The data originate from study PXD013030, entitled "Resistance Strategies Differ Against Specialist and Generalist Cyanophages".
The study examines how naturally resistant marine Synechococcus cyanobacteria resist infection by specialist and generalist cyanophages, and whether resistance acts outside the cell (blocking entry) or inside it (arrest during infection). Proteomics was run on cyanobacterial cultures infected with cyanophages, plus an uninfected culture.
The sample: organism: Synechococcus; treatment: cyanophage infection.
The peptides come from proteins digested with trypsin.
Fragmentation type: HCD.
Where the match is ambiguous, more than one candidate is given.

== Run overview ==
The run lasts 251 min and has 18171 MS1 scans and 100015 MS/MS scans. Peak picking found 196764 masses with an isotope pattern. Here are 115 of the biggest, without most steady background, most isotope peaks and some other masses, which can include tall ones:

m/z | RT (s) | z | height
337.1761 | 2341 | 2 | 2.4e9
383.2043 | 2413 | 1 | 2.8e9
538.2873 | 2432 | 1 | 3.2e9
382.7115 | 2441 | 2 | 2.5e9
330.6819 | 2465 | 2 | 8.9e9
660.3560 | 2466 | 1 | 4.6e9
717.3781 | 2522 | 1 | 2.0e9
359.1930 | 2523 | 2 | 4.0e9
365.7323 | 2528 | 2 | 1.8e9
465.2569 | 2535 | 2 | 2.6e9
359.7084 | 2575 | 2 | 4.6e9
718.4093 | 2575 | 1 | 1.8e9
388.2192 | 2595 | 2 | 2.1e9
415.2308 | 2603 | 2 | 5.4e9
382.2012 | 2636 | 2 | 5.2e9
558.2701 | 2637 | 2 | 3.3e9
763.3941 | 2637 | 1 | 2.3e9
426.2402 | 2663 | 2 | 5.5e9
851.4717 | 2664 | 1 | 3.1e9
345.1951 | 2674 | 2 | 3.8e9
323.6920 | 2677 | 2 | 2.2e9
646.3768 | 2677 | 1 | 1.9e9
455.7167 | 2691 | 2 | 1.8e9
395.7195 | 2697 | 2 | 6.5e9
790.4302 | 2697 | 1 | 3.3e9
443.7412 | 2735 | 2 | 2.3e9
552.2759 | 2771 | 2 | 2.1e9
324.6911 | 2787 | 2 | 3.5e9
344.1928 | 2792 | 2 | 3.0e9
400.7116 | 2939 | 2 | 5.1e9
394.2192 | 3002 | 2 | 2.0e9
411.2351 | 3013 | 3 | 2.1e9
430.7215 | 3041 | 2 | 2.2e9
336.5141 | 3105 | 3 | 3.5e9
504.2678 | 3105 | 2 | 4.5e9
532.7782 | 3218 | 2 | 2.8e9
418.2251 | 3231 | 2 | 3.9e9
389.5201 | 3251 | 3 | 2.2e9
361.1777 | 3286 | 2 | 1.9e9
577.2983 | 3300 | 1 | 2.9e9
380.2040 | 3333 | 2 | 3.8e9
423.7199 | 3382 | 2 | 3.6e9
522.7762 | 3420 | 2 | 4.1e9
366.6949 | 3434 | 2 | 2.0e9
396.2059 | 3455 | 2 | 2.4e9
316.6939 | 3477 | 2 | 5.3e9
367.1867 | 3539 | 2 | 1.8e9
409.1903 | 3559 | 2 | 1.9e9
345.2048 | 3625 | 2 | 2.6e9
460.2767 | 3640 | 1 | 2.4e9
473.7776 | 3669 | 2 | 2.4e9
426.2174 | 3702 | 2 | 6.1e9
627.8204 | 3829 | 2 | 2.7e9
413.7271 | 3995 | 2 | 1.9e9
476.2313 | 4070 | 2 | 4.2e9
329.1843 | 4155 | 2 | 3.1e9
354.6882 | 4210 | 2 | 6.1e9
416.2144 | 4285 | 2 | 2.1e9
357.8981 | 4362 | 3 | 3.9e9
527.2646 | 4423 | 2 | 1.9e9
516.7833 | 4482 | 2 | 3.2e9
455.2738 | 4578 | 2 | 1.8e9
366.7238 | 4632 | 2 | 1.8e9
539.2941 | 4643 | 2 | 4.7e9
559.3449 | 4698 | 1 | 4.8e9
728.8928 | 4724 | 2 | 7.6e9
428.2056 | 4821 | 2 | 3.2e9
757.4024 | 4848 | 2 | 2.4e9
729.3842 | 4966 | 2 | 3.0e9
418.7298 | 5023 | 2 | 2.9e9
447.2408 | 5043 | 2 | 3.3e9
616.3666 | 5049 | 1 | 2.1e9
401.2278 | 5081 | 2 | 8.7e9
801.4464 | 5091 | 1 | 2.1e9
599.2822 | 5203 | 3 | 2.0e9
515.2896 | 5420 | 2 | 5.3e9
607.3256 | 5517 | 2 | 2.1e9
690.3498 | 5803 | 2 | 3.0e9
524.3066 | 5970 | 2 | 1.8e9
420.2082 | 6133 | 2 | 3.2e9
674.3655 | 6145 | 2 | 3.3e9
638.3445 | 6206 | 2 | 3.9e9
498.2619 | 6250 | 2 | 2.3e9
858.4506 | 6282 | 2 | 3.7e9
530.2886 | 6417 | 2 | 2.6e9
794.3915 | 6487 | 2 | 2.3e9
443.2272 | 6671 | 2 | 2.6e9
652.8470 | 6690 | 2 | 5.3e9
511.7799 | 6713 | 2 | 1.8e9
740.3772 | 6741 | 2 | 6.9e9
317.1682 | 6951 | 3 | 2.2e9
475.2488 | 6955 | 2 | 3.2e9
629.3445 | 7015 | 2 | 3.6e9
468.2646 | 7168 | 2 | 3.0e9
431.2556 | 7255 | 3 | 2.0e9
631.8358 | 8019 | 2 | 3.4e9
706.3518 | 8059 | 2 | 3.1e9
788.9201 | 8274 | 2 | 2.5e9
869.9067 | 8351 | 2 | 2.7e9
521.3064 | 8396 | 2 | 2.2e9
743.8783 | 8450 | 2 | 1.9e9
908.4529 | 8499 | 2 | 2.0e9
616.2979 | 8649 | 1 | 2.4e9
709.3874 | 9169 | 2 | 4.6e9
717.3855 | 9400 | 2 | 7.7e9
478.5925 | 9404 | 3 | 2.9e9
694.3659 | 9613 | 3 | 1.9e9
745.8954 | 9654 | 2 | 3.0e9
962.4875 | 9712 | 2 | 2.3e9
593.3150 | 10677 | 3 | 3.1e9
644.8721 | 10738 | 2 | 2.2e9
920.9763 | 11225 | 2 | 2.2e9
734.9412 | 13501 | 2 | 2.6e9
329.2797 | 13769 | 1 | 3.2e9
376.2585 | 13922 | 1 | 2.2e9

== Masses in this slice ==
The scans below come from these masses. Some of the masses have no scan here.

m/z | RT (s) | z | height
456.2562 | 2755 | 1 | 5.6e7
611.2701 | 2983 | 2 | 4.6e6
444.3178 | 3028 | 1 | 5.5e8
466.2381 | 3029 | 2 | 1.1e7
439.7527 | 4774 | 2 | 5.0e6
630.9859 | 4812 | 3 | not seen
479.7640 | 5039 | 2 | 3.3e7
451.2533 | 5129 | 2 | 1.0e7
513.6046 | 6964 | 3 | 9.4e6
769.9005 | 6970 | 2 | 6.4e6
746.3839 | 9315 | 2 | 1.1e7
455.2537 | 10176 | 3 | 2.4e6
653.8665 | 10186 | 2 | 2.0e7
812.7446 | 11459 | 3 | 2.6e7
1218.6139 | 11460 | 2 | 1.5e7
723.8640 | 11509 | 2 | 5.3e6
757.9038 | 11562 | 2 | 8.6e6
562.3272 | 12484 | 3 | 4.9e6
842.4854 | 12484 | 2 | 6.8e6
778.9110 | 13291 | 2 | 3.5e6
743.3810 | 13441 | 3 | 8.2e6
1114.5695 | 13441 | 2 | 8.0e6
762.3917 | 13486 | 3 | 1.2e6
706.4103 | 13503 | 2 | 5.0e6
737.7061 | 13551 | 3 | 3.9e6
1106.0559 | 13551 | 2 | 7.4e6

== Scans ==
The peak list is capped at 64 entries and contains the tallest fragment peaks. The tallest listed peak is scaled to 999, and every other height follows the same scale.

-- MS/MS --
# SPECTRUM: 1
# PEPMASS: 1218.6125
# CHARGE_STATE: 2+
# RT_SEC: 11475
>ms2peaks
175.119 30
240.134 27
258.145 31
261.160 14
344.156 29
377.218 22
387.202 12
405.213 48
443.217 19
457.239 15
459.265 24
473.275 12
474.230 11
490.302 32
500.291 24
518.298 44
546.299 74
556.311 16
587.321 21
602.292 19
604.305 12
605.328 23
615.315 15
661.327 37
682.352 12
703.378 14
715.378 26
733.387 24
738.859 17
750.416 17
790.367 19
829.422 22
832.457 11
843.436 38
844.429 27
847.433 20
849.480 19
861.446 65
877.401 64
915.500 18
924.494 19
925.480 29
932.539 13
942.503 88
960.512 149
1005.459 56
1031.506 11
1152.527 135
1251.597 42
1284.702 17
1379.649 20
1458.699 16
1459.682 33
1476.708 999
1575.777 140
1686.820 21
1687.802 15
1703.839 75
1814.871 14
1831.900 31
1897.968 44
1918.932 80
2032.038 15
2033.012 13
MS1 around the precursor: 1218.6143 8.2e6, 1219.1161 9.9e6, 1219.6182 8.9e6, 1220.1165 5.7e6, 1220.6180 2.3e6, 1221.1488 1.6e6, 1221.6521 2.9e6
Sequences that fit:
1. GSLFLSQQVPQVFQSEDSGNIR (0.99)
Fragment annotation: 175.12 y1 +R, 459.27 y4 +GNI, 546.30 y5 +S, 661.33 y6 +D, 790.37 y7 +E, 877.40 y8 +S, 1005.46 y9 +Q, 1152.53 y10 +F, 1251.60 y11 +V, 1379.65 y12 +Q, 1476.71 y13 +P, 738.86 y13++, 1575.78 y14 +V, 1703.84 y15 +Q, 1831.90 y16 +Q, 1918.93 y17 +S, 258.15 b3 +GSL, 405.21 b4 +F, 518.30 b5 +L, 605.33 b6 +S, 733.39 b7 +Q, 861.45 b8 +Q, 960.51 b9 +V, 1284.70 b12 +PQV, 1458.70 y13-H2O, 1459.68 y13-NH3, 1686.82 y15-NH3, 1814.87 y16-NH3, 240.13 b3-H2O, 387.20 b4-H2O, 500.29 b5-H2O, 587.32 b6-H2O, 715.38 b7-H2O, 843.44 b8-H2O, 844.43 b8-NH3, 942.50 b9-H2O, 377.22 a4, 490.30 a5, 261.16 int(LF), 344.16 int(SQQ), 457.24 int(LSQQ)

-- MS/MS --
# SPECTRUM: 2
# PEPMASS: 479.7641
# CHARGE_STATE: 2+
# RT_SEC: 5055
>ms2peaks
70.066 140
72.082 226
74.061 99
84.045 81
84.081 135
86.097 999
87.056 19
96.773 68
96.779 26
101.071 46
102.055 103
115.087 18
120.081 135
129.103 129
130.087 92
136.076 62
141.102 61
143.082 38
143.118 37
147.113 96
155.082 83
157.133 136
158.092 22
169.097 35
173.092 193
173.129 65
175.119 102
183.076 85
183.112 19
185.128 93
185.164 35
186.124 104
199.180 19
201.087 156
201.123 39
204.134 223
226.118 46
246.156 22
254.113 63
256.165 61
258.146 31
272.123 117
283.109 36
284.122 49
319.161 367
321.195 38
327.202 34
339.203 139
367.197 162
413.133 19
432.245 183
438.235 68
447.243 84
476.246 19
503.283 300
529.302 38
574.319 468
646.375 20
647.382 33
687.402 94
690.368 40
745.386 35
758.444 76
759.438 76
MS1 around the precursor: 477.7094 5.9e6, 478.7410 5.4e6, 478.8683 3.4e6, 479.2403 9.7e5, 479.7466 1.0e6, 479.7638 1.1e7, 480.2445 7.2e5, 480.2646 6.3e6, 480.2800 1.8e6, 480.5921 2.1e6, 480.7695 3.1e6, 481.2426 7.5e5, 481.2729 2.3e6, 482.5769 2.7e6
Sequences that fit:
1. EAALAAID[+57.0215]K (0.75)
Fragment annotation: 147.11 y1 +K, 319.16 y2 +D[+57.0215], 432.25 y3 +I, 503.28 y4 +A, 574.32 y5 +A, 687.40 y6 +L, 758.44 y7 +A, 201.09 b2 +EA, 272.12 b3 +A, 129.10 y1-H2O, 130.09 y1-NH3, 183.08 b2-H2O, 254.11 b3-H2O, 367.20 b4-H2O, 438.24 b5-H2O, 102.06 a1, 173.09 a2, 115.09 int(AA-CO), 143.08 int(AA), 157.13 int(AL-CO), 185.13 int(AL), 256.17 int(AAL), 327.20 int(AALA), 84.05 immonium E-H2O, 84.08 immonium K-NH3, 86.10 immonium L/I

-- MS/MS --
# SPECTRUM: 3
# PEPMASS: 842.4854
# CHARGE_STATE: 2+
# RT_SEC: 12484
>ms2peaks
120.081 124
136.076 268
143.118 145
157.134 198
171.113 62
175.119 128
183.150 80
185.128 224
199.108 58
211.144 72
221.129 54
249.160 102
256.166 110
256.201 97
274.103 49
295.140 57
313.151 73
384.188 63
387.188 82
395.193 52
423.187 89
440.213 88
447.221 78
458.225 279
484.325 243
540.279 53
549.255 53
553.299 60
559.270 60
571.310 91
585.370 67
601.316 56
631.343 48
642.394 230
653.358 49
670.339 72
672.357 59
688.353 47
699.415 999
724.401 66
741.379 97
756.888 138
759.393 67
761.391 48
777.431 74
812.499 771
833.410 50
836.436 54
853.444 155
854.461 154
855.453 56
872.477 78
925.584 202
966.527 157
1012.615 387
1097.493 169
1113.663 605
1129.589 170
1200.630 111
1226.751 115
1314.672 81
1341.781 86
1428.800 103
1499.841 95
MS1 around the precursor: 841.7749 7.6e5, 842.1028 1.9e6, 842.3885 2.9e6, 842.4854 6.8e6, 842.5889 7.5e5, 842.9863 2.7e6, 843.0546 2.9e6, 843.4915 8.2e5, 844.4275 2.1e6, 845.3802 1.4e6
Sequences that fit:
1. AIASDITSLIGGTPLVR (0.99)
Fragment annotation: 175.12 y1 +R, 484.33 y4 +PLV, 585.37 y5 +T, 642.39 y6 +G, 699.42 y7 +G, 812.50 y8 +I, 925.58 y9 +L, 1012.62 y10 +S, 1113.66 y11 +T, 1226.75 y12 +I, 1341.78 y13 +D, 1428.80 y14 +S, 1499.84 y15 +A, 185.13 b2 +AI, 256.17 b3 +A, 458.23 b5 +SD, 571.31 b6 +I, 672.36 b7 +T, 759.39 b8 +S, 872.48 b9 +L, 440.21 b5-H2O, 553.30 b6-H2O, 741.38 b8-H2O, 854.46 b9-H2O, 157.13 a2, 143.12 int(IG-CO), 171.11 int(IG), 183.15 int(PL-CO), 199.11 int(TP), 211.14 int(PL), 274.10 int(ASD), 313.15 int(GGTP), 387.19 int(IASD)

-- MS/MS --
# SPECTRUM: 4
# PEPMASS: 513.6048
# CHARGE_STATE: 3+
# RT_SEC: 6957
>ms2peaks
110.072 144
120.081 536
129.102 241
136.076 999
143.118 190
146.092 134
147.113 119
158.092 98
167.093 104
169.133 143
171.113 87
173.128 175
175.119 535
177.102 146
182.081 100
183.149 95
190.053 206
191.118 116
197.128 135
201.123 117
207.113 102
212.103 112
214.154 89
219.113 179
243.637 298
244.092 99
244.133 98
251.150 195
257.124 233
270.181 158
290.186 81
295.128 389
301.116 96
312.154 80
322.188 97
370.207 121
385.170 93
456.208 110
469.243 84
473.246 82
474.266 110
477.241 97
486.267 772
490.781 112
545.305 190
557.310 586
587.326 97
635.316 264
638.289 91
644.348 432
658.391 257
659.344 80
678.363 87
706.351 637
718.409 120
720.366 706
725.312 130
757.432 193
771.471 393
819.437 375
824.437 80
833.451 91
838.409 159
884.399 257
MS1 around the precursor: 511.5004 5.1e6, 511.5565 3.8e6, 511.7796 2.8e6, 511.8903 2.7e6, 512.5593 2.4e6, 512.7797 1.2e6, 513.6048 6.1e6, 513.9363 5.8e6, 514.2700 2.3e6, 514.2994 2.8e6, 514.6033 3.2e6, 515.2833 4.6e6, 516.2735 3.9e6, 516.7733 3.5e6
Sequences that fit:
1. HLPTGEALYAPVDR (0.99)
Fragment annotation: 175.12 y1 +R, 486.27 y4 +PVD, 243.64 y4++, 557.31 y5 +A, 720.37 y6 +Y, 833.45 y7 +L, 251.15 b2 +HL, 635.32 b6, 706.35 b7 +A, 819.44 b8 +L, 158.09 y1-NH3, 469.24 y4-NH3, 169.13 int(PV-CO), 197.13 int(PV), 312.15 int(PVD), 385.17 int(PTGE), 456.21 int(PTGEA), 110.07 immonium H, 136.08 immonium Y

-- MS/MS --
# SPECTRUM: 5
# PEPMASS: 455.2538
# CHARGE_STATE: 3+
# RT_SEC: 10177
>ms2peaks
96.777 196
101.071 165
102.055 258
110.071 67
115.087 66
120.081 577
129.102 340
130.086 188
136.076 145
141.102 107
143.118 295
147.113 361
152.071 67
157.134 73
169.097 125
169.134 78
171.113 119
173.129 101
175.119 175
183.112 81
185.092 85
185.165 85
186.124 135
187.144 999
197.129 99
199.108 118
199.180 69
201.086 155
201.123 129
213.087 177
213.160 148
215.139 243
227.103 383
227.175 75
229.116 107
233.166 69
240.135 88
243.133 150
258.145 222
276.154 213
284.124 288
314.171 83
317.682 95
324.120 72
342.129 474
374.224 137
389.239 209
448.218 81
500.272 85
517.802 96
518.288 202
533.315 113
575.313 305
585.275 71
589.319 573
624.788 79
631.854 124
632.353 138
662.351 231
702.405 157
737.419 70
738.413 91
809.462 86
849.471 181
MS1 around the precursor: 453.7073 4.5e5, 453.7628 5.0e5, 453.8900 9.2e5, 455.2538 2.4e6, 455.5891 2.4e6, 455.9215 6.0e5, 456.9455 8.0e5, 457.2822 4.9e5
Sequences that fit:
1. TLDK[+57.0215]FIAELEK (0.65)
2. TLD[+57.0215]KFIAELEK (0.10)
Fragment annotation (top candidate): 147.11 y1 +K, 276.15 y2 +E, 389.24 y3 +L, 589.32 y5 +AE, 702.41 y6 +I, 849.47 y7 +F, 517.80 y8++ +K[+57.0215], 575.31 y9++ +D, 631.85 y10++ +L, 215.14 b2 +TL, 258.15 b4++ +DK[+57.0215], 662.35 b5 +F, 129.10 y1-H2O, 130.09 y1-NH3, 500.27 y4-H2O, 197.13 b2-H2O, 187.14 a2, 201.09 int(AE), 201.12 int(LD-CO), 229.12 int(LD), 243.13 int(EL), 314.17 int(IAE), 448.22 int(DK[+57.0215]F), 102.06 immonium E, 120.08 immonium F, 632.35 y10++ 13C

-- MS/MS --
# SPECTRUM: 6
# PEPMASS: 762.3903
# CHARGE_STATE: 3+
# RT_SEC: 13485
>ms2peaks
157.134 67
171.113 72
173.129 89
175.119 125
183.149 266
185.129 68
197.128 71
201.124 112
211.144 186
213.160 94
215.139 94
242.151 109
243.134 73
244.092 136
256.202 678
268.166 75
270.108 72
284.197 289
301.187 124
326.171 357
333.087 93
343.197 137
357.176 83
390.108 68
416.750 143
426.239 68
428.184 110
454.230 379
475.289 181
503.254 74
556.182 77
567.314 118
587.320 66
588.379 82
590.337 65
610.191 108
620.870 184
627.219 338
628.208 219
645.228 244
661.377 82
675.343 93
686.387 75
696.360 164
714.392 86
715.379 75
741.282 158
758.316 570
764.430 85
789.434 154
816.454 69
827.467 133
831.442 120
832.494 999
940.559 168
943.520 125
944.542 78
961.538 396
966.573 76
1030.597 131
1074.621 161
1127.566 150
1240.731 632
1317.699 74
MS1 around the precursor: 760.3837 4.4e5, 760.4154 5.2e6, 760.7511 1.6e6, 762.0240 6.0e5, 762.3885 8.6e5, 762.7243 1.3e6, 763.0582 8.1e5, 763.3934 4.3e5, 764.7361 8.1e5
Sequences that fit:
1. [+57.0215]-C[+57.0215]DGPSALPLDQLEPFLTQVK (0.40)
2. C[+57.0215]D[+57.0215]GPSALPLDQLEPFLTQVK (0.35)
Fragment annotation (top candidate): 475.29 y4, 832.49 y7 +PFL, 416.75 y7++, 961.54 y8 +E, 1074.62 y9 +L, 1317.70 y11 +DQ, 764.43 y13++ +PL, 333.09 b2 +[+57.0215]-C[+57.0215]D, 390.11 b3 +G, 645.23 b6 +PSA, 758.32 b7 +L, 943.52 y8-H2O, 556.18 b5-H2O, 627.22 b6-H2O, 270.11 int(DGP), 326.17 int(PLD), 343.20 int(LTQ), 357.18 int(LDQ), 454.23 int(PLDQ), 567.31 int(PLDQL), 587.32 int(PFLTQ), 686.39 int(PFLTQV), 696.36 int(PLDQLE)

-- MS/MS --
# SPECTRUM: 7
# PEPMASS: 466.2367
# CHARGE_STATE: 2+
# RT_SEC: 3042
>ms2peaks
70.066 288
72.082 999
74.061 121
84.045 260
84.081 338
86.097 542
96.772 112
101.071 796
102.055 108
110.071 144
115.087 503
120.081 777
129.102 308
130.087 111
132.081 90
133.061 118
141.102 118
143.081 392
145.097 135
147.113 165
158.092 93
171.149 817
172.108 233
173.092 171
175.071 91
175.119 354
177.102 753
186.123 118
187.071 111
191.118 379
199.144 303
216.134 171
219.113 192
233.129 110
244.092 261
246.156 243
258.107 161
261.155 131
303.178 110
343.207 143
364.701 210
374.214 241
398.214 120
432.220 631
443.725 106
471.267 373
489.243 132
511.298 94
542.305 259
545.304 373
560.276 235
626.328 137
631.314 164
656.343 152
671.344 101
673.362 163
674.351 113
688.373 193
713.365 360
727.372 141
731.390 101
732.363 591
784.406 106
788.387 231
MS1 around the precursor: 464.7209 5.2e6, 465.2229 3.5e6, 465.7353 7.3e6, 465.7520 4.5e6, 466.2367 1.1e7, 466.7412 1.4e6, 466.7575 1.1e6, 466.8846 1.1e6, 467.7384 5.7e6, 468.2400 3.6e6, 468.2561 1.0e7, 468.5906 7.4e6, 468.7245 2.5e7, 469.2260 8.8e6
Sequences that fit:
1. AADQLGEAR via the M+1 peak (0.99)
Fragment annotation: 175.12 y1 +R, 246.16 y2 +A, 432.22 y4 +GE, 545.30 y5 +L, 673.36 y6 +Q, 788.39 y7 +D, 143.08 b2 +AA, 258.11 b3 +D, 158.09 y1-NH3, 115.09 a2, 84.05 immonium E-H2O, 86.10 immonium L/I, 101.07 immonium Q, 102.06 immonium E

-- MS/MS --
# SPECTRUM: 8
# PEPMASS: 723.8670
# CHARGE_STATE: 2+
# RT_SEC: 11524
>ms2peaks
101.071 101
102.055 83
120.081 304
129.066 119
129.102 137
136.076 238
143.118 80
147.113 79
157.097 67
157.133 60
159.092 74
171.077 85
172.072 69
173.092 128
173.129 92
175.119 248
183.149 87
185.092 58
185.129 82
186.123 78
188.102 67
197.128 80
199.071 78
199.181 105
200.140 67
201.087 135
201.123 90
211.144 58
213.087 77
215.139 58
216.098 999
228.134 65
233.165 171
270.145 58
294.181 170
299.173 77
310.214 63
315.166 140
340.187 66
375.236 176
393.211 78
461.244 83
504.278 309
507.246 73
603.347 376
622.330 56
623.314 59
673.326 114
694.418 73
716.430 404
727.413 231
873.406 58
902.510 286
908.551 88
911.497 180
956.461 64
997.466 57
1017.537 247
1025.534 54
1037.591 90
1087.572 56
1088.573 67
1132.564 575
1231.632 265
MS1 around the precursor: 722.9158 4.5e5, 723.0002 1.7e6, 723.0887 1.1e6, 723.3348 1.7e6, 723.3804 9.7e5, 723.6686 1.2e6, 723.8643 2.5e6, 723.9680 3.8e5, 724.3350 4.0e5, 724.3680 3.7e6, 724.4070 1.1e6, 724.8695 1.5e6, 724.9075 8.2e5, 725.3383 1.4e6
Sequences that fit:
1. TNVDDWLVESIR (0.99)
Fragment annotation: 175.12 y1 +R, 375.24 y3 +SI, 504.28 y4 +E, 603.35 y5 +V, 716.43 y6 +L, 902.51 y7 +W, 1017.54 y8 +D, 1132.56 y9 +D, 1231.63 y10 +V, 216.10 b2 +TN, 315.17 b3 +V, 199.07 b2-NH3, 188.10 a2, 173.13 int(SI-CO), 201.12 int(SI), 102.06 immonium E, 159.09 immonium W

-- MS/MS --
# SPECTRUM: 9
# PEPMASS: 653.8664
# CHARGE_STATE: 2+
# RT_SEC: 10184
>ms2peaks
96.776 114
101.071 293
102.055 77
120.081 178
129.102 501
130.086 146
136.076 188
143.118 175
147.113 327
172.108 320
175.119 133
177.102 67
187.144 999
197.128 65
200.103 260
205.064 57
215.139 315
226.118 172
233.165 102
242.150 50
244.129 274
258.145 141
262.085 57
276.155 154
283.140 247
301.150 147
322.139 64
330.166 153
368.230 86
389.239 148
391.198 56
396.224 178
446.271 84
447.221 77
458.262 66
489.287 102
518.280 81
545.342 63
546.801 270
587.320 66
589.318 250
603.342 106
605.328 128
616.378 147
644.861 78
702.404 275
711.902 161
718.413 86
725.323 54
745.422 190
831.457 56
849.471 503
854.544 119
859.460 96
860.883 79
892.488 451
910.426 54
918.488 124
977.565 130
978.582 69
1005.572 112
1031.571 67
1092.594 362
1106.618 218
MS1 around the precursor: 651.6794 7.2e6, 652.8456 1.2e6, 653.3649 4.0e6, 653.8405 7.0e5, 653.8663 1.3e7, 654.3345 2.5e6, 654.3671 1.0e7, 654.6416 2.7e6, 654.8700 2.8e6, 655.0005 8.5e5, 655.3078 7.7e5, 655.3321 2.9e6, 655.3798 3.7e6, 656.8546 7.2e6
Sequences that fit:
1. TLDKFIAELEK (0.99)
Fragment annotation: 147.11 y1 +K, 276.16 y2 +E, 389.24 y3 +L, 518.28 y4 +E, 589.32 y5 +A, 702.40 y6 +I, 849.47 y7 +F, 977.57 y8 +K, 489.29 y8++, 1092.59 y9 +D, 546.80 y9++, 603.34 y10++ +L, 215.14 b2 +TL, 330.17 b3 +D, 458.26 b4 +K, 605.33 b5 +F, 718.41 b6 +I, 918.49 b8 +AE, 1031.57 b9 +L, 129.10 y1-H2O, 130.09 y1-NH3, 258.15 y2-H2O, 831.46 y7-H2O, 197.13 b2-H2O, 587.32 b5-H2O, 187.14 a2, 644.86 prec-H2O++, 244.13 int(DK), 391.20 int(DKF), 102.06 immonium E, 120.08 immonium F

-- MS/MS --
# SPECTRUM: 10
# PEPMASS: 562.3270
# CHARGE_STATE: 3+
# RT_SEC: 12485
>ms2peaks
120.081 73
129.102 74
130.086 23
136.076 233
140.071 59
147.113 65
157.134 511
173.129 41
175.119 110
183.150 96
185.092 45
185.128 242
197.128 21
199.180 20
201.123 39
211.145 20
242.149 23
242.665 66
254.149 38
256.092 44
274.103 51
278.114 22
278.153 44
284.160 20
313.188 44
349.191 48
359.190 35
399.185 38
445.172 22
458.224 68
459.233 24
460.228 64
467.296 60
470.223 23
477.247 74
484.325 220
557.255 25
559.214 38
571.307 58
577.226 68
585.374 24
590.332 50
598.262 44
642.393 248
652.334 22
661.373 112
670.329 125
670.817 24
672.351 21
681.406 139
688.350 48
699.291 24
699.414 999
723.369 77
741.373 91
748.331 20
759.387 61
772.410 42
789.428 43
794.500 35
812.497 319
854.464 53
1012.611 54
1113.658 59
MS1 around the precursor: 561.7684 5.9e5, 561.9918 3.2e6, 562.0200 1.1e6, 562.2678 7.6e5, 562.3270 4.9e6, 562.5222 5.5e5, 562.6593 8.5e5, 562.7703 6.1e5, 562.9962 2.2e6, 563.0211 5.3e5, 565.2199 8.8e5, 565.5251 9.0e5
Sequences that fit:
1. AIASDITSLIGGTPLVR via the M+1 peak (0.99)
Fragment annotation: 175.12 y1 +R, 484.33 y4 +PLV, 242.67 y4++, 585.37 y5 +T, 642.39 y6 +G, 699.41 y7 +G, 812.50 y8 +I, 1012.61 y10 +SL, 1113.66 y11 +T, 185.13 b2 +AI, 458.22 b5 +ASD, 571.31 b6 +I, 672.35 b7 +T, 759.39 b8 +S, 467.30 y4-NH3, 313.19 y6-NH3++, 681.41 y7-H2O, 741.37 b8-H2O, 854.46 b9-H2O, 157.13 a2, 173.13 int(SL-CO), 183.15 int(PL-CO), 201.12 int(SL), 211.15 int(PL), 256.09 int(ASD-H2O), 274.10 int(ASD)

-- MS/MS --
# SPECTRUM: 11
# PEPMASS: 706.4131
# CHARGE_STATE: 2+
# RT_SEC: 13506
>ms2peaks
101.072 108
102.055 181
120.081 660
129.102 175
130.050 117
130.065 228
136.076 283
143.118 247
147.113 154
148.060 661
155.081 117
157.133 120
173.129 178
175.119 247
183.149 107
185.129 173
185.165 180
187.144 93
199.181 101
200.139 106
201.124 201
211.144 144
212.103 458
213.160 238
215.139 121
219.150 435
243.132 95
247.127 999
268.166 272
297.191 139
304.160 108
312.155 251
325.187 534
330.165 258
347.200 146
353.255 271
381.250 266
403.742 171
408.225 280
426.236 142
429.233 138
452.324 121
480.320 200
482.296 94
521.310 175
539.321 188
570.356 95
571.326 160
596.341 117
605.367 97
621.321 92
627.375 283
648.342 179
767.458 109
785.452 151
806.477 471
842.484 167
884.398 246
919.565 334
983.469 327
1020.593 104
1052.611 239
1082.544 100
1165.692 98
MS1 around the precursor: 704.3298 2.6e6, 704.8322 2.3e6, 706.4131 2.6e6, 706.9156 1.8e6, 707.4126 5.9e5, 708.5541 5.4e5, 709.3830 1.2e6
Sequences that fit:
1. FVPNITIGPLIVE (0.99)
Fragment annotation: 148.06 y1 +E, 247.13 y2 +V, 570.36 y5 +PLI, 627.38 y6 +G, 571.33 b5, 785.45 b7 +TI, 842.48 b8 +G, 1052.61 b10 +PL, 1165.69 b11 +I, 130.05 y1-H2O, 767.46 b7-H2O, 219.15 a2, 268.17 int(IGP), 325.19 int(PNI), 381.25 int(IGPL), 426.24 int(PNIT), 539.32 int(PNITI), 596.34 int(PNITIG), 102.06 immonium E, 120.08 immonium F

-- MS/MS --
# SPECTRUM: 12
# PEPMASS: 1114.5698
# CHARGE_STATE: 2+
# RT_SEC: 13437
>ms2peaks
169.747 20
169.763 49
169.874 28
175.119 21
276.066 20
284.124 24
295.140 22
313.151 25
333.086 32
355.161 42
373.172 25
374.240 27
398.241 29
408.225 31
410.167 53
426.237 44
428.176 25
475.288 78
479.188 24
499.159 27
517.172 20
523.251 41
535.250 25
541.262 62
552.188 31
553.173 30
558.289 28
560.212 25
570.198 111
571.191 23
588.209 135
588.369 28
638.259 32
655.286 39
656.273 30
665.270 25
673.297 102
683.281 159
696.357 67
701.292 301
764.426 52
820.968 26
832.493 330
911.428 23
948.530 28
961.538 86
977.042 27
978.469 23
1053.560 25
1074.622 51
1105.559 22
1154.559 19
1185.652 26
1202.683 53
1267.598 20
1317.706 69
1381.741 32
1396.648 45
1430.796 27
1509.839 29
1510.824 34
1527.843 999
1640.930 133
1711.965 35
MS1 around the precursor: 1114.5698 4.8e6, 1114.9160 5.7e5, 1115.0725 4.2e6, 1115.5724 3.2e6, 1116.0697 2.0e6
Sequences that fit:
1. C[+57.0215]DGPSALPLDQLEPFLTQVK (0.99)
Fragment annotation: 374.24 y3 +QVK, 475.29 y4 +T, 588.37 y5 +L, 832.49 y7 +PF, 961.54 y8 +E, 1074.62 y9 +L, 1202.68 y10 +Q, 1317.71 y11 +D, 1430.80 y12 +L, 1527.84 y13 +P, 764.43 y13++, 1640.93 y14 +L, 820.97 y14++, 1711.97 y15 +A, 948.53 y17++ +PS, 977.04 y18++ +G, 276.07 b2 +C[+57.0215]D, 333.09 b3 +G, 517.17 b5 +PS, 588.21 b6 +A, 701.29 b7 +L, 911.43 b9 +PL, 1267.60 b12 +DQL, 1396.65 b13 +E, 1185.65 y10-NH3, 1509.84 y13-H2O, 1510.82 y13-NH3, 499.16 b5-H2O, 570.20 b6-H2O, 683.28 b7-H2O, 560.21 a6, 673.30 a7, 1105.56 prec-H2O++, 313.15 int(GPSA), 696.36 int(PLDQLE)

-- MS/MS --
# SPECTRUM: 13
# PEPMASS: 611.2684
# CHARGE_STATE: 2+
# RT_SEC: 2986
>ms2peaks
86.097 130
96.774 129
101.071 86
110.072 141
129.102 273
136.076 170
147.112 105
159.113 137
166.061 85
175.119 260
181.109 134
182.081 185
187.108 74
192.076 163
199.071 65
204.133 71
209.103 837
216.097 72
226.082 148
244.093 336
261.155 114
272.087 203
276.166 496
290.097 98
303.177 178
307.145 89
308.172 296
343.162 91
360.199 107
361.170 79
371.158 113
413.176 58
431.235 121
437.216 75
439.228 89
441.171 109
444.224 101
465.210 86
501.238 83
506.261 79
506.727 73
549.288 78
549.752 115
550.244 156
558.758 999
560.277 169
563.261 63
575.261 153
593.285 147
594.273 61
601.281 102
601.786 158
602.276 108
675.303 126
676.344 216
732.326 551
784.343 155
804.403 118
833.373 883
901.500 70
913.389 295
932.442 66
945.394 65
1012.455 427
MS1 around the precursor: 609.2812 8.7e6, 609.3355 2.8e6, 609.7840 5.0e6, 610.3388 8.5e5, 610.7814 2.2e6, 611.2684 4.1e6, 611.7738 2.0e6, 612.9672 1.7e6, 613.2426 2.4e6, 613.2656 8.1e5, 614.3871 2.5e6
Sequences that fit:
1. S[+27.9949]SSVTGDEAGAGR (0.25)
2. SS[+27.9949]SVTGDEAGAGR (0.25)
3. SSS[+27.9949]VTGDEAGAGR (0.25)
4. [+27.9949]-SSSVTGDEAGAGR (0.10)
Fragment annotation (top candidate): 175.12 y1 +R, 303.18 y3 +AG, 360.20 y4 +G, 431.24 y5 +A, 560.28 y6 +E, 675.30 y7 +D, 732.33 y8 +G, 833.37 y9 +T, 932.44 y10 +V, 290.10 b3 +S[+27.9949]SS, 501.24 y11-H2O++, 272.09 b3-H2O, 371.16 b4-H2O

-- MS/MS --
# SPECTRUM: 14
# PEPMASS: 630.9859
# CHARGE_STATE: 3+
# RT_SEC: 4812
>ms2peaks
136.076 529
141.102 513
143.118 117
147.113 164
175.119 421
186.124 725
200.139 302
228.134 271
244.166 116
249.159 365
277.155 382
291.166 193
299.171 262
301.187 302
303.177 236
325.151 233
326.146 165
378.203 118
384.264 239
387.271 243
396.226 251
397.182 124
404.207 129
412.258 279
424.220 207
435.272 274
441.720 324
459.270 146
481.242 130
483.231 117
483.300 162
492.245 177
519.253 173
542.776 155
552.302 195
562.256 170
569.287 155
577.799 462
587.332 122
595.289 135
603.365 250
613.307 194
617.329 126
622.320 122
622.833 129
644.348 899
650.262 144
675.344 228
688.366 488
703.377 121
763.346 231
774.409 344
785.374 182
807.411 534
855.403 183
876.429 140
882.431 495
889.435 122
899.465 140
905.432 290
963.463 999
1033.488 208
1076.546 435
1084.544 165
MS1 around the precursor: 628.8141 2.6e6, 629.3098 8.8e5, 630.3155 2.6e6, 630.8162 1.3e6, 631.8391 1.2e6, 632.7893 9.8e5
Sequences that fit:
1. KPEYVAPGGNAYGQK[+27.9949]QR (0.90)
Fragment annotation: 175.12 y1 +R, 303.18 y2 +Q, 459.27 y3 +K[+27.9949], 587.33 y4 +Q, 644.35 y5 +G, 807.41 y6 +Y, 404.21 y6++, 617.33 b5, 688.37 b6 +A, 899.47 b9 +PGG, 1084.54 b11 +NA, 542.78 b11++, 882.43 b9-NH3, 441.72 b9-NH3++, 326.15 int(PGGN), 397.18 int(PGGNA), 136.08 immonium Y

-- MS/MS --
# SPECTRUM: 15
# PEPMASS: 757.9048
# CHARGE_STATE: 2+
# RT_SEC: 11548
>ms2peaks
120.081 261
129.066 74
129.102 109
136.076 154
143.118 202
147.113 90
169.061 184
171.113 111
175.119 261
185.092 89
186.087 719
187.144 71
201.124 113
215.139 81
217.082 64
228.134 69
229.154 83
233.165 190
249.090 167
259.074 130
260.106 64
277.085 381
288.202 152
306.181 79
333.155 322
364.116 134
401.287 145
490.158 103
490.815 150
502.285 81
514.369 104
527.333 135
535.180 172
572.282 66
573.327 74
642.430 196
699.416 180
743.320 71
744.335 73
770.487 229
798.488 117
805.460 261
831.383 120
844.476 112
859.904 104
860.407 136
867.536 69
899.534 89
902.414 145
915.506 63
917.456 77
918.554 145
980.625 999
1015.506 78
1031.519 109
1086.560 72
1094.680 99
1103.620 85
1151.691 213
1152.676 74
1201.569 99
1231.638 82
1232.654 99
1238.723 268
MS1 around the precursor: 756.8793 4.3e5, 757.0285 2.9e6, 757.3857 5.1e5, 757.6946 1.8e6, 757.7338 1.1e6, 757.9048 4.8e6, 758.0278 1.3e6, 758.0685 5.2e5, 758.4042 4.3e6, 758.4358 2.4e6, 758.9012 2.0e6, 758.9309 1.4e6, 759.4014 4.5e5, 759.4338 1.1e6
Sequences that fit:
1. M[+15.9949]ESGNPLQQLLLR (0.99)
Fragment annotation: 175.12 y1 +R, 288.20 y2 +L, 401.29 y3 +L, 514.37 y4 +L, 642.43 y5 +Q, 770.49 y6 +Q, 980.63 y8 +PL, 490.82 y8++, 1094.68 y9 +N, 1151.69 y10 +G, 1238.72 y11 +S, 277.09 b2 +M[+15.9949]E, 364.12 b3 +S, 535.18 b5 +GN, 259.07 b2-H2O, 249.09 a2

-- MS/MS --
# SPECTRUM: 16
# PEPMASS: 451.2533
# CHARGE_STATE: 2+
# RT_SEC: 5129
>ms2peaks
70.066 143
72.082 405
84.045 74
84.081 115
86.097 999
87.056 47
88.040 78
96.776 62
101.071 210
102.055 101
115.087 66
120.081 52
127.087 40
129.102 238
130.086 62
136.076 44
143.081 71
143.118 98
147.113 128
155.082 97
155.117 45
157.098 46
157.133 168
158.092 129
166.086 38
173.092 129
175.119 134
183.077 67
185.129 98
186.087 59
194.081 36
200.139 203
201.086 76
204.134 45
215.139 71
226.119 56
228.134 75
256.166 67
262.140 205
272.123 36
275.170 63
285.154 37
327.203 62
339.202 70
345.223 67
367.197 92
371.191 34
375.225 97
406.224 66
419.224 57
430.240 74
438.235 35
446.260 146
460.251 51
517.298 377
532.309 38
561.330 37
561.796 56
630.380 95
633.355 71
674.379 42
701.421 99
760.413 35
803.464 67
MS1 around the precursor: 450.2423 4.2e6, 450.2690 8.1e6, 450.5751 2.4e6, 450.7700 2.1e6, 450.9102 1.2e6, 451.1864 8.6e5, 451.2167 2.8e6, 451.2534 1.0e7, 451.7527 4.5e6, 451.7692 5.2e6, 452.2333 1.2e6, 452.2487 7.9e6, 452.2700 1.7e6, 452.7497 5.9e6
Sequences that fit:
1. EAALAAIDK (0.99)
Fragment annotation: 147.11 y1 +K, 262.14 y2 +D, 375.23 y3 +I, 446.26 y4 +A, 517.30 y5 +A, 630.38 y6 +L, 701.42 y7 +A, 201.09 b2 +EA, 272.12 b3 +A, 129.10 y1-H2O, 130.09 y1-NH3, 183.08 b2-H2O, 367.20 b4-H2O, 438.24 b5-H2O, 102.06 a1, 173.09 a2, 115.09 int(AA-CO), 143.08 int(AA), 157.13 int(AL-CO), 185.13 int(AL), 256.17 int(AAL), 327.20 int(AALA), 371.19 int(AAID), 84.05 immonium E-H2O, 84.08 immonium K-NH3, 86.10 immonium L/I, 88.04 immonium D

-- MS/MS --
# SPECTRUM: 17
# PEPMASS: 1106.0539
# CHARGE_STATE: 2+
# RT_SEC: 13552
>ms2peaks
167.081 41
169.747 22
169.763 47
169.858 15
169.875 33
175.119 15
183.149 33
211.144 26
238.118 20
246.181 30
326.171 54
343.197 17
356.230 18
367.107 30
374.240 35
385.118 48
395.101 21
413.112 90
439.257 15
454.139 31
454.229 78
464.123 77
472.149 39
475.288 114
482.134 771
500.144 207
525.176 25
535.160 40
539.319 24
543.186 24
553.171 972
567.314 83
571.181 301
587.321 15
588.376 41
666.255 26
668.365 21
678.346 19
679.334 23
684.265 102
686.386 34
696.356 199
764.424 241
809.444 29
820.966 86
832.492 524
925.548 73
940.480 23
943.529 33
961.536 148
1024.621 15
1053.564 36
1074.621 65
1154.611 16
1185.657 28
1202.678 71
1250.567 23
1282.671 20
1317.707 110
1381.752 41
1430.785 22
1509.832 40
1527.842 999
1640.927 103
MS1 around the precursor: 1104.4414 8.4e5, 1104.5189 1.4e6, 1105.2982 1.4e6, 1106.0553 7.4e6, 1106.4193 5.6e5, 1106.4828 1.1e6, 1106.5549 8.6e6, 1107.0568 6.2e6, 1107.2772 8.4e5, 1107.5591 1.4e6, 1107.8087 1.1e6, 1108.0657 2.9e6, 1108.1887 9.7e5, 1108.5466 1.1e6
Compared with scan 12, the neutral mass is about 17.03 Da lighter. Shared peaks include that scan's y9, y10, y11, y12, y13, y13++, y14 and y14++. Moved by the same mass: that scan's b5 to 500.14, b6 to 571.18, b7 to 684.27, b12 to 1250.57.
Sequences that fit:
1. C[+39.9949]DGPSALPLDQLEPFLTQVK (0.70)
Fragment annotation: 246.18 y2 +VK, 374.24 y3 +Q, 475.29 y4 +T, 588.38 y5 +L, 832.49 y7 +PF, 961.54 y8 +E, 1074.62 y9 +L, 1202.68 y10 +Q, 1317.71 y11 +D, 1430.79 y12 +L, 1527.84 y13 +P, 764.42 y13++, 1640.93 y14 +L, 820.97 y14++, 413.11 b4, 500.14 b5 +S, 571.18 b6 +A, 684.27 b7 +L, 1250.57 b12, 356.23 y3-H2O, 943.53 y8-H2O, 1185.66 y10-NH3, 1509.83 y13-H2O, 395.10 b4-H2O, 482.13 b5-H2O, 553.17 b6-H2O, 666.26 b7-H2O, 385.12 a4, 472.15 a5, 543.19 a6, 183.15 int(LP-CO), 211.14 int(LP), 326.17 int(PLD), 343.20 int(LTQ), 439.26 int(LPLD), 454.23 int(PLDQ), 567.31 int(PLDQL), 587.32 int(PFLTQ), 686.39 int(PFLTQV), 696.36 int(PLDQLE)

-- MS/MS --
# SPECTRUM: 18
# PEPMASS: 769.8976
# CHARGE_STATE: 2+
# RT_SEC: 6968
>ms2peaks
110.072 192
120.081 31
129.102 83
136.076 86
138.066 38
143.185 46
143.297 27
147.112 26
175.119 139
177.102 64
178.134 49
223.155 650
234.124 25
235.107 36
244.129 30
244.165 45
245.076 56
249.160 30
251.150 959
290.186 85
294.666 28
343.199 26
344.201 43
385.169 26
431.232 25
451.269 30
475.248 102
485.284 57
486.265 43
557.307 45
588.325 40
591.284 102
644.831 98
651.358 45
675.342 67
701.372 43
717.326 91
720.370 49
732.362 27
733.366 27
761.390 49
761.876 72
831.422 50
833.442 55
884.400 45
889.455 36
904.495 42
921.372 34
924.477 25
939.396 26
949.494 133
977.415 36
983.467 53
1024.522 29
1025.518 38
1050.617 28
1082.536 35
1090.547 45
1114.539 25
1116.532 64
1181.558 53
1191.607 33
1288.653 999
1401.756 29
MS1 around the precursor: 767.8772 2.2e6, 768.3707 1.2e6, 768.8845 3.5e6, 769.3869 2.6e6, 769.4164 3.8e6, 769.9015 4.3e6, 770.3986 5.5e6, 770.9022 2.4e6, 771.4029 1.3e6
The same neutral mass as scan 4, in a different charge state and at about the same time. The peaks in common include scan 4's b2, y1, y4, y5, y6 and y7.
Sequences that fit:
1. HLPTGEALYAPVDR (0.90)
Fragment annotation: 175.12 y1 +R, 486.27 y4 +PVD, 557.31 y5 +A, 720.37 y6 +Y, 833.44 y7 +L, 904.50 y8 +A, 1090.55 y10 +GE, 1191.61 y11 +T, 1288.65 y12 +P, 644.83 y12++, 1401.76 y13 +L, 701.37 y13++, 251.15 b2 +HL, 431.23 b4-H2O, 223.16 a2, 761.39 prec-NH3++, 235.11 int(YA), 385.17 int(PTGE), 110.07 immonium H, 136.08 immonium Y

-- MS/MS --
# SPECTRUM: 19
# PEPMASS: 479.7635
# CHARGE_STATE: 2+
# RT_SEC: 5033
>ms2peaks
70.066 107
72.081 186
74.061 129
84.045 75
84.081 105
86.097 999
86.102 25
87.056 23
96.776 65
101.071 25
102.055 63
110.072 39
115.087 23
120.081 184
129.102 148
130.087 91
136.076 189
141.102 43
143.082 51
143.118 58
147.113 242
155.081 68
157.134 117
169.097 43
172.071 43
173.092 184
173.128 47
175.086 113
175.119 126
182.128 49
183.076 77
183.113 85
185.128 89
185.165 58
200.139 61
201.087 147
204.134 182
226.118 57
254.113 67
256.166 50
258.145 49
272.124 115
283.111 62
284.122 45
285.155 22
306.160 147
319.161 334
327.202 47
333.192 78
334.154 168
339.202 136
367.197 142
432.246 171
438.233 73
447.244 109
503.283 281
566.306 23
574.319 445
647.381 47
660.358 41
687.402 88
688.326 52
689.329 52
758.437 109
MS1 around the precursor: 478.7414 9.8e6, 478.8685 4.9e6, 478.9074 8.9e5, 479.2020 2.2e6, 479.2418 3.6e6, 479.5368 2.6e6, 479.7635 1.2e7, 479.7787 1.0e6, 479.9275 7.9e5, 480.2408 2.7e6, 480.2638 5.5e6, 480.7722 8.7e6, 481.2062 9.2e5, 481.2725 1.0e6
Compared with scan 16, the neutral mass is about 57.02 Da heavier. Shared peaks include scan 16's b2, b3 and y1. Moved by the same mass: scan 16's y2 to 319.16, y3 to 432.25, y4 to 503.28, y5 to 574.32, y6 to 687.40.
Sequences that fit:
1. EAALAAID[+57.0215]K (0.75)
Fragment annotation: 147.11 y1 +K, 319.16 y2 +D[+57.0215], 432.25 y3 +I, 503.28 y4 +A, 574.32 y5 +A, 687.40 y6 +L, 758.44 y7 +A, 201.09 b2 +EA, 272.12 b3 +A, 129.10 y1-H2O, 130.09 y1-NH3, 183.08 b2-H2O, 254.11 b3-H2O, 367.20 b4-H2O, 438.23 b5-H2O, 102.06 a1, 173.09 a2, 115.09 int(AA-CO), 143.08 int(AA), 157.13 int(AL-CO), 185.13 int(AL), 256.17 int(AAL), 327.20 int(AALA), 84.05 immonium E-H2O, 84.08 immonium K-NH3, 86.10 immonium L/I

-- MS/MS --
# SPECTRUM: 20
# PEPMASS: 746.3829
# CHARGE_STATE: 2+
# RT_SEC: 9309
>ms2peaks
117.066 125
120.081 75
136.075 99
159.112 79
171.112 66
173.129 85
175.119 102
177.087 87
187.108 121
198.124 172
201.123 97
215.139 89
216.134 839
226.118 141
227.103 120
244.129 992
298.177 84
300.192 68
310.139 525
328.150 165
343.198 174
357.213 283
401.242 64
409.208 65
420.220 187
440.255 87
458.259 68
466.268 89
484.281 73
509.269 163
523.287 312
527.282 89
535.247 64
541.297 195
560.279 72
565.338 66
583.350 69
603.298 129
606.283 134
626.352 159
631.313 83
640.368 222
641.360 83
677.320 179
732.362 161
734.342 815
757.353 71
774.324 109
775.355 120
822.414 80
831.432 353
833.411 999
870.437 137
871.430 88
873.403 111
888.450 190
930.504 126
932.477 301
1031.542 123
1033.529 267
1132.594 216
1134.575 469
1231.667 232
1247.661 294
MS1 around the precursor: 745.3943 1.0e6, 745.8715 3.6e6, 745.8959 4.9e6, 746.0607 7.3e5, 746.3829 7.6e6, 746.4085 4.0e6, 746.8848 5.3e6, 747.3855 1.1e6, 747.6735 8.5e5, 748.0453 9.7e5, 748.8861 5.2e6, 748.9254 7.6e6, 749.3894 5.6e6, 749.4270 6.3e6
Sequences that fit:
1. QM[+15.9949]LEASVLPETVSA via the M+1 peak (0.30)
Fragment annotation: 177.09 y2 +SA, 603.30 y6, 775.36 b7, 888.45 b8 +L, 757.35 b7-H2O, 870.44 b8-H2O, 871.43 b8-NH3

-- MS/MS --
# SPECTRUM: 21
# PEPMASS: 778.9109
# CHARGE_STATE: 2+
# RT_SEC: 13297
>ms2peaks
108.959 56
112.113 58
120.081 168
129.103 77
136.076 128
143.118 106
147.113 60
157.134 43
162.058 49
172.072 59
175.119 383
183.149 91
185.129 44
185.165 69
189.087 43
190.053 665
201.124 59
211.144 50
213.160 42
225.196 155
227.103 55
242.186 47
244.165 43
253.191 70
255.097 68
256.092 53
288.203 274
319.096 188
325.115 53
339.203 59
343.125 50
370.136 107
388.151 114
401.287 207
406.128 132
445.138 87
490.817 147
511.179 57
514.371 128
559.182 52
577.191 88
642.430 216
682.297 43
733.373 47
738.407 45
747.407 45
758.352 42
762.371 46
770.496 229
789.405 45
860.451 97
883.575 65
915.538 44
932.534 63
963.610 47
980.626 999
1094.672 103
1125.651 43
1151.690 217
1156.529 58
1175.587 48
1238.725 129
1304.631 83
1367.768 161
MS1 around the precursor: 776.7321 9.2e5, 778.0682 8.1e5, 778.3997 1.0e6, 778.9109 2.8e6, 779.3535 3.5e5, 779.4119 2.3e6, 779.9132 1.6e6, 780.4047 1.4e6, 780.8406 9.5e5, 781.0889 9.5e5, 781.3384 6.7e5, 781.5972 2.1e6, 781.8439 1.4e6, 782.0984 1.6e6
Compared with scan 15, this peptide measures about 42.01 Da heavier. Recurring here: scan 15's y4, y5, y6, y8, y8++, y9, y10 and y11. Shifted by that mass: that scan's b2 to 319.10, b3 to 406.13, b5 to 577.19.
Sequences that fit:
1. [+42.0106]-M[+15.9949]ESGNPLQQLLLR (0.99)
Fragment annotation: 175.12 y1 +R, 288.20 y2 +L, 401.29 y3 +L, 514.37 y4 +L, 642.43 y5 +Q, 770.50 y6 +Q, 883.58 y7 +L, 980.63 y8 +P, 490.82 y8++, 1094.67 y9 +N, 1151.69 y10 +G, 1238.73 y11 +S, 1367.77 y12 +E, 190.05 b1 +[+42.0106]-M[+15.9949], 319.10 b2 +E, 406.13 b3 +S, 577.19 b5 +GN, 1156.53 b10, 255.10 b2-CH4SO, 445.14 b4-H2O, 559.18 b5-H2O, 162.06 a1, 172.07 int(GN), 183.15 int(PL-CO), 211.14 int(PL), 339.20 int(PLQ)

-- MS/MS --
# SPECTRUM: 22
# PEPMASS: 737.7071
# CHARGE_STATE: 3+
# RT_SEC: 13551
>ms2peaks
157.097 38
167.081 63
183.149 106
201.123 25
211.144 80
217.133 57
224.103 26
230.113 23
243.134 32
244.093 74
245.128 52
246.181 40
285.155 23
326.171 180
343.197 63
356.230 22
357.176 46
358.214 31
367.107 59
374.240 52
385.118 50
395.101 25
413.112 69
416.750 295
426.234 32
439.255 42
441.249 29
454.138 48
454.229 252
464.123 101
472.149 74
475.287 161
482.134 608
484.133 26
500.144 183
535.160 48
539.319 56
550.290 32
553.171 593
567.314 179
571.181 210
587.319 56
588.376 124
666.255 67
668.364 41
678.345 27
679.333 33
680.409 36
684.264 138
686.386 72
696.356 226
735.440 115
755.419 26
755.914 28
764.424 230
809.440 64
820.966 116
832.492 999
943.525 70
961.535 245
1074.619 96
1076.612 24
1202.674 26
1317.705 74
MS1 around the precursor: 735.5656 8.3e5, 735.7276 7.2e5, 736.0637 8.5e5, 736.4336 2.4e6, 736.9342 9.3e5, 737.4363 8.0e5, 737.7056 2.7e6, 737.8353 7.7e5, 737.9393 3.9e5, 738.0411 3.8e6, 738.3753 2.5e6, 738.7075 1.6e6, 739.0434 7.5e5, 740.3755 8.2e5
Relative to scan 12, this peptide measures about 17.03 Da lighter. Recurring here: that scan's y5, y7, y8, y9, y10, y11, y13++ and y14++. Moved by the same mass: that scan's b5 to 500.14, b6 to 571.18, b7 to 684.26.
Sequences that fit:
1. C[+39.9949]DGPSALPLDQLEPFLTQVK (0.70)
Fragment annotation: 246.18 y2 +VK, 374.24 y3 +Q, 475.29 y4 +T, 588.38 y5 +L, 735.44 y6 +F, 832.49 y7 +P, 416.75 y7++, 961.54 y8 +E, 1074.62 y9 +L, 1202.67 y10 +Q, 1317.71 y11 +D, 764.42 y13++ +PL, 820.97 y14++ +L, 413.11 b4, 500.14 b5 +S, 571.18 b6 +A, 684.26 b7 +L, 356.23 y3-H2O, 943.53 y8-H2O, 755.42 y13-H2O++, 755.91 y13-NH3++, 395.10 b4-H2O, 482.13 b5-H2O, 553.17 b6-H2O, 666.26 b7-H2O, 385.12 a4, 472.15 a5, 183.15 int(LP-CO), 211.14 int(LP), 217.13 int(PF-CO), 230.11 int(TQ), 243.13 int(LE), 244.09 int(DQ), 245.13 int(PF), 326.17 int(PLD), 343.20 int(LTQ), 357.18 int(LDQ), 358.21 int(PFL), 439.26 int(LPLD), 454.23 int(PLDQ), 567.31 int(PLDQL), 587.32 int(PFLTQ), 686.39 int(PFLTQV), 696.36 int(PLDQLE)

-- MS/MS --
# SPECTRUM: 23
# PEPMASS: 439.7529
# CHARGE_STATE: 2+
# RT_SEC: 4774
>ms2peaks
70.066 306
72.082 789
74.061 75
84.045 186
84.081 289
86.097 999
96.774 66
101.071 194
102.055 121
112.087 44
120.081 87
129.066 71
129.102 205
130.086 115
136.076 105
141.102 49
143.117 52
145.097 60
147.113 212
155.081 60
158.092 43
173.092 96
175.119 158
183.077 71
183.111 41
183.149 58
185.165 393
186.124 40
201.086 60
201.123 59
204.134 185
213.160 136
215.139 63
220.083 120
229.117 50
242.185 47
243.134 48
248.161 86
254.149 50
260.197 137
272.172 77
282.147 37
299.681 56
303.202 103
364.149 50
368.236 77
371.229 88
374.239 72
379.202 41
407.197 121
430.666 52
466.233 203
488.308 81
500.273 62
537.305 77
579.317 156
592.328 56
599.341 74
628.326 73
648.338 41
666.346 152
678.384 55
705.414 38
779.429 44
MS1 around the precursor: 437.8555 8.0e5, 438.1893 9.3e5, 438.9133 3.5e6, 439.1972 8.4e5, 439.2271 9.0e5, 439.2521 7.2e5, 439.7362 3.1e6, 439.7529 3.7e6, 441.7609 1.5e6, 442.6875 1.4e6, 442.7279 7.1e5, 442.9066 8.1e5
Sequences that fit:
1. VIELNYK (0.70)
Fragment annotation: 147.11 y1 +K, 537.31 y4 +LNY, 666.35 y5 +E, 779.43 y6 +I, 213.16 b2 +VI, 129.10 y1-H2O, 130.09 y1-NH3, 407.20 y3-NH3, 648.34 y5-H2O, 185.17 a2, 215.14 int(IE-CO), 243.13 int(IE), 72.08 immonium V, 84.05 immonium E-H2O, 84.08 immonium K-NH3, 86.10 immonium L/I, 102.06 immonium E, 136.08 immonium Y

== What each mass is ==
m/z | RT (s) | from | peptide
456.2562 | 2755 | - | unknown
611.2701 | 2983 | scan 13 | S[+27.9949]SSVTGDEAGAGR (site uncertain)
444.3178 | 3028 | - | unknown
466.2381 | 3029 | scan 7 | AADQLGEAR via the M+1 peak
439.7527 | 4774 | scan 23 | VIELNYK (uncertain)
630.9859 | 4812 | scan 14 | KPEYVAPGGNAYGQK[+27.9949]QR
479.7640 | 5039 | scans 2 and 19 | EAALAAID[+57.0215]K (uncertain)
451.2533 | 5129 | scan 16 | EAALAAIDK
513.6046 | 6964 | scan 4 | HLPTGEALYAPVDR
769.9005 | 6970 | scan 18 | HLPTGEALYAPVDR
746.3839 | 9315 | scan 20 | QM[+15.9949]LEASVLPETVSA via the M+1 peak (only a guess)
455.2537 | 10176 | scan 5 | TLDK[+57.0215]FIAELEK (uncertain)
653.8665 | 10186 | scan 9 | TLDKFIAELEK
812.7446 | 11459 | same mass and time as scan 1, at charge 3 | GSLFLSQQVPQVFQSEDSGNIR
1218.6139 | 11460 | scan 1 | GSLFLSQQVPQVFQSEDSGNIR
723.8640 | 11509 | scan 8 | TNVDDWLVESIR
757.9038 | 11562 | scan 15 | M[+15.9949]ESGNPLQQLLLR
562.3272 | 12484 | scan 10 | AIASDITSLIGGTPLVR via the M+1 peak
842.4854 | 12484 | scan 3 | AIASDITSLIGGTPLVR
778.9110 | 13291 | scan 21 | [+42.0106]-M[+15.9949]ESGNPLQQLLLR
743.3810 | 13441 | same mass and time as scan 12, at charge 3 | C[+57.0215]DGPSALPLDQLEPFLTQVK
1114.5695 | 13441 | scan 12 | C[+57.0215]DGPSALPLDQLEPFLTQVK
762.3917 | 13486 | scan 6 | [+57.0215]-C[+57.0215]DGPSALPLDQLEPFLTQVK (only a guess)
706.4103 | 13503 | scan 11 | FVPNITIGPLIVE
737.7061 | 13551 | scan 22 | C[+39.9949]DGPSALPLDQLEPFLTQVK (uncertain)
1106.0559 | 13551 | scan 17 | C[+39.9949]DGPSALPLDQLEPFLTQVK (uncertain)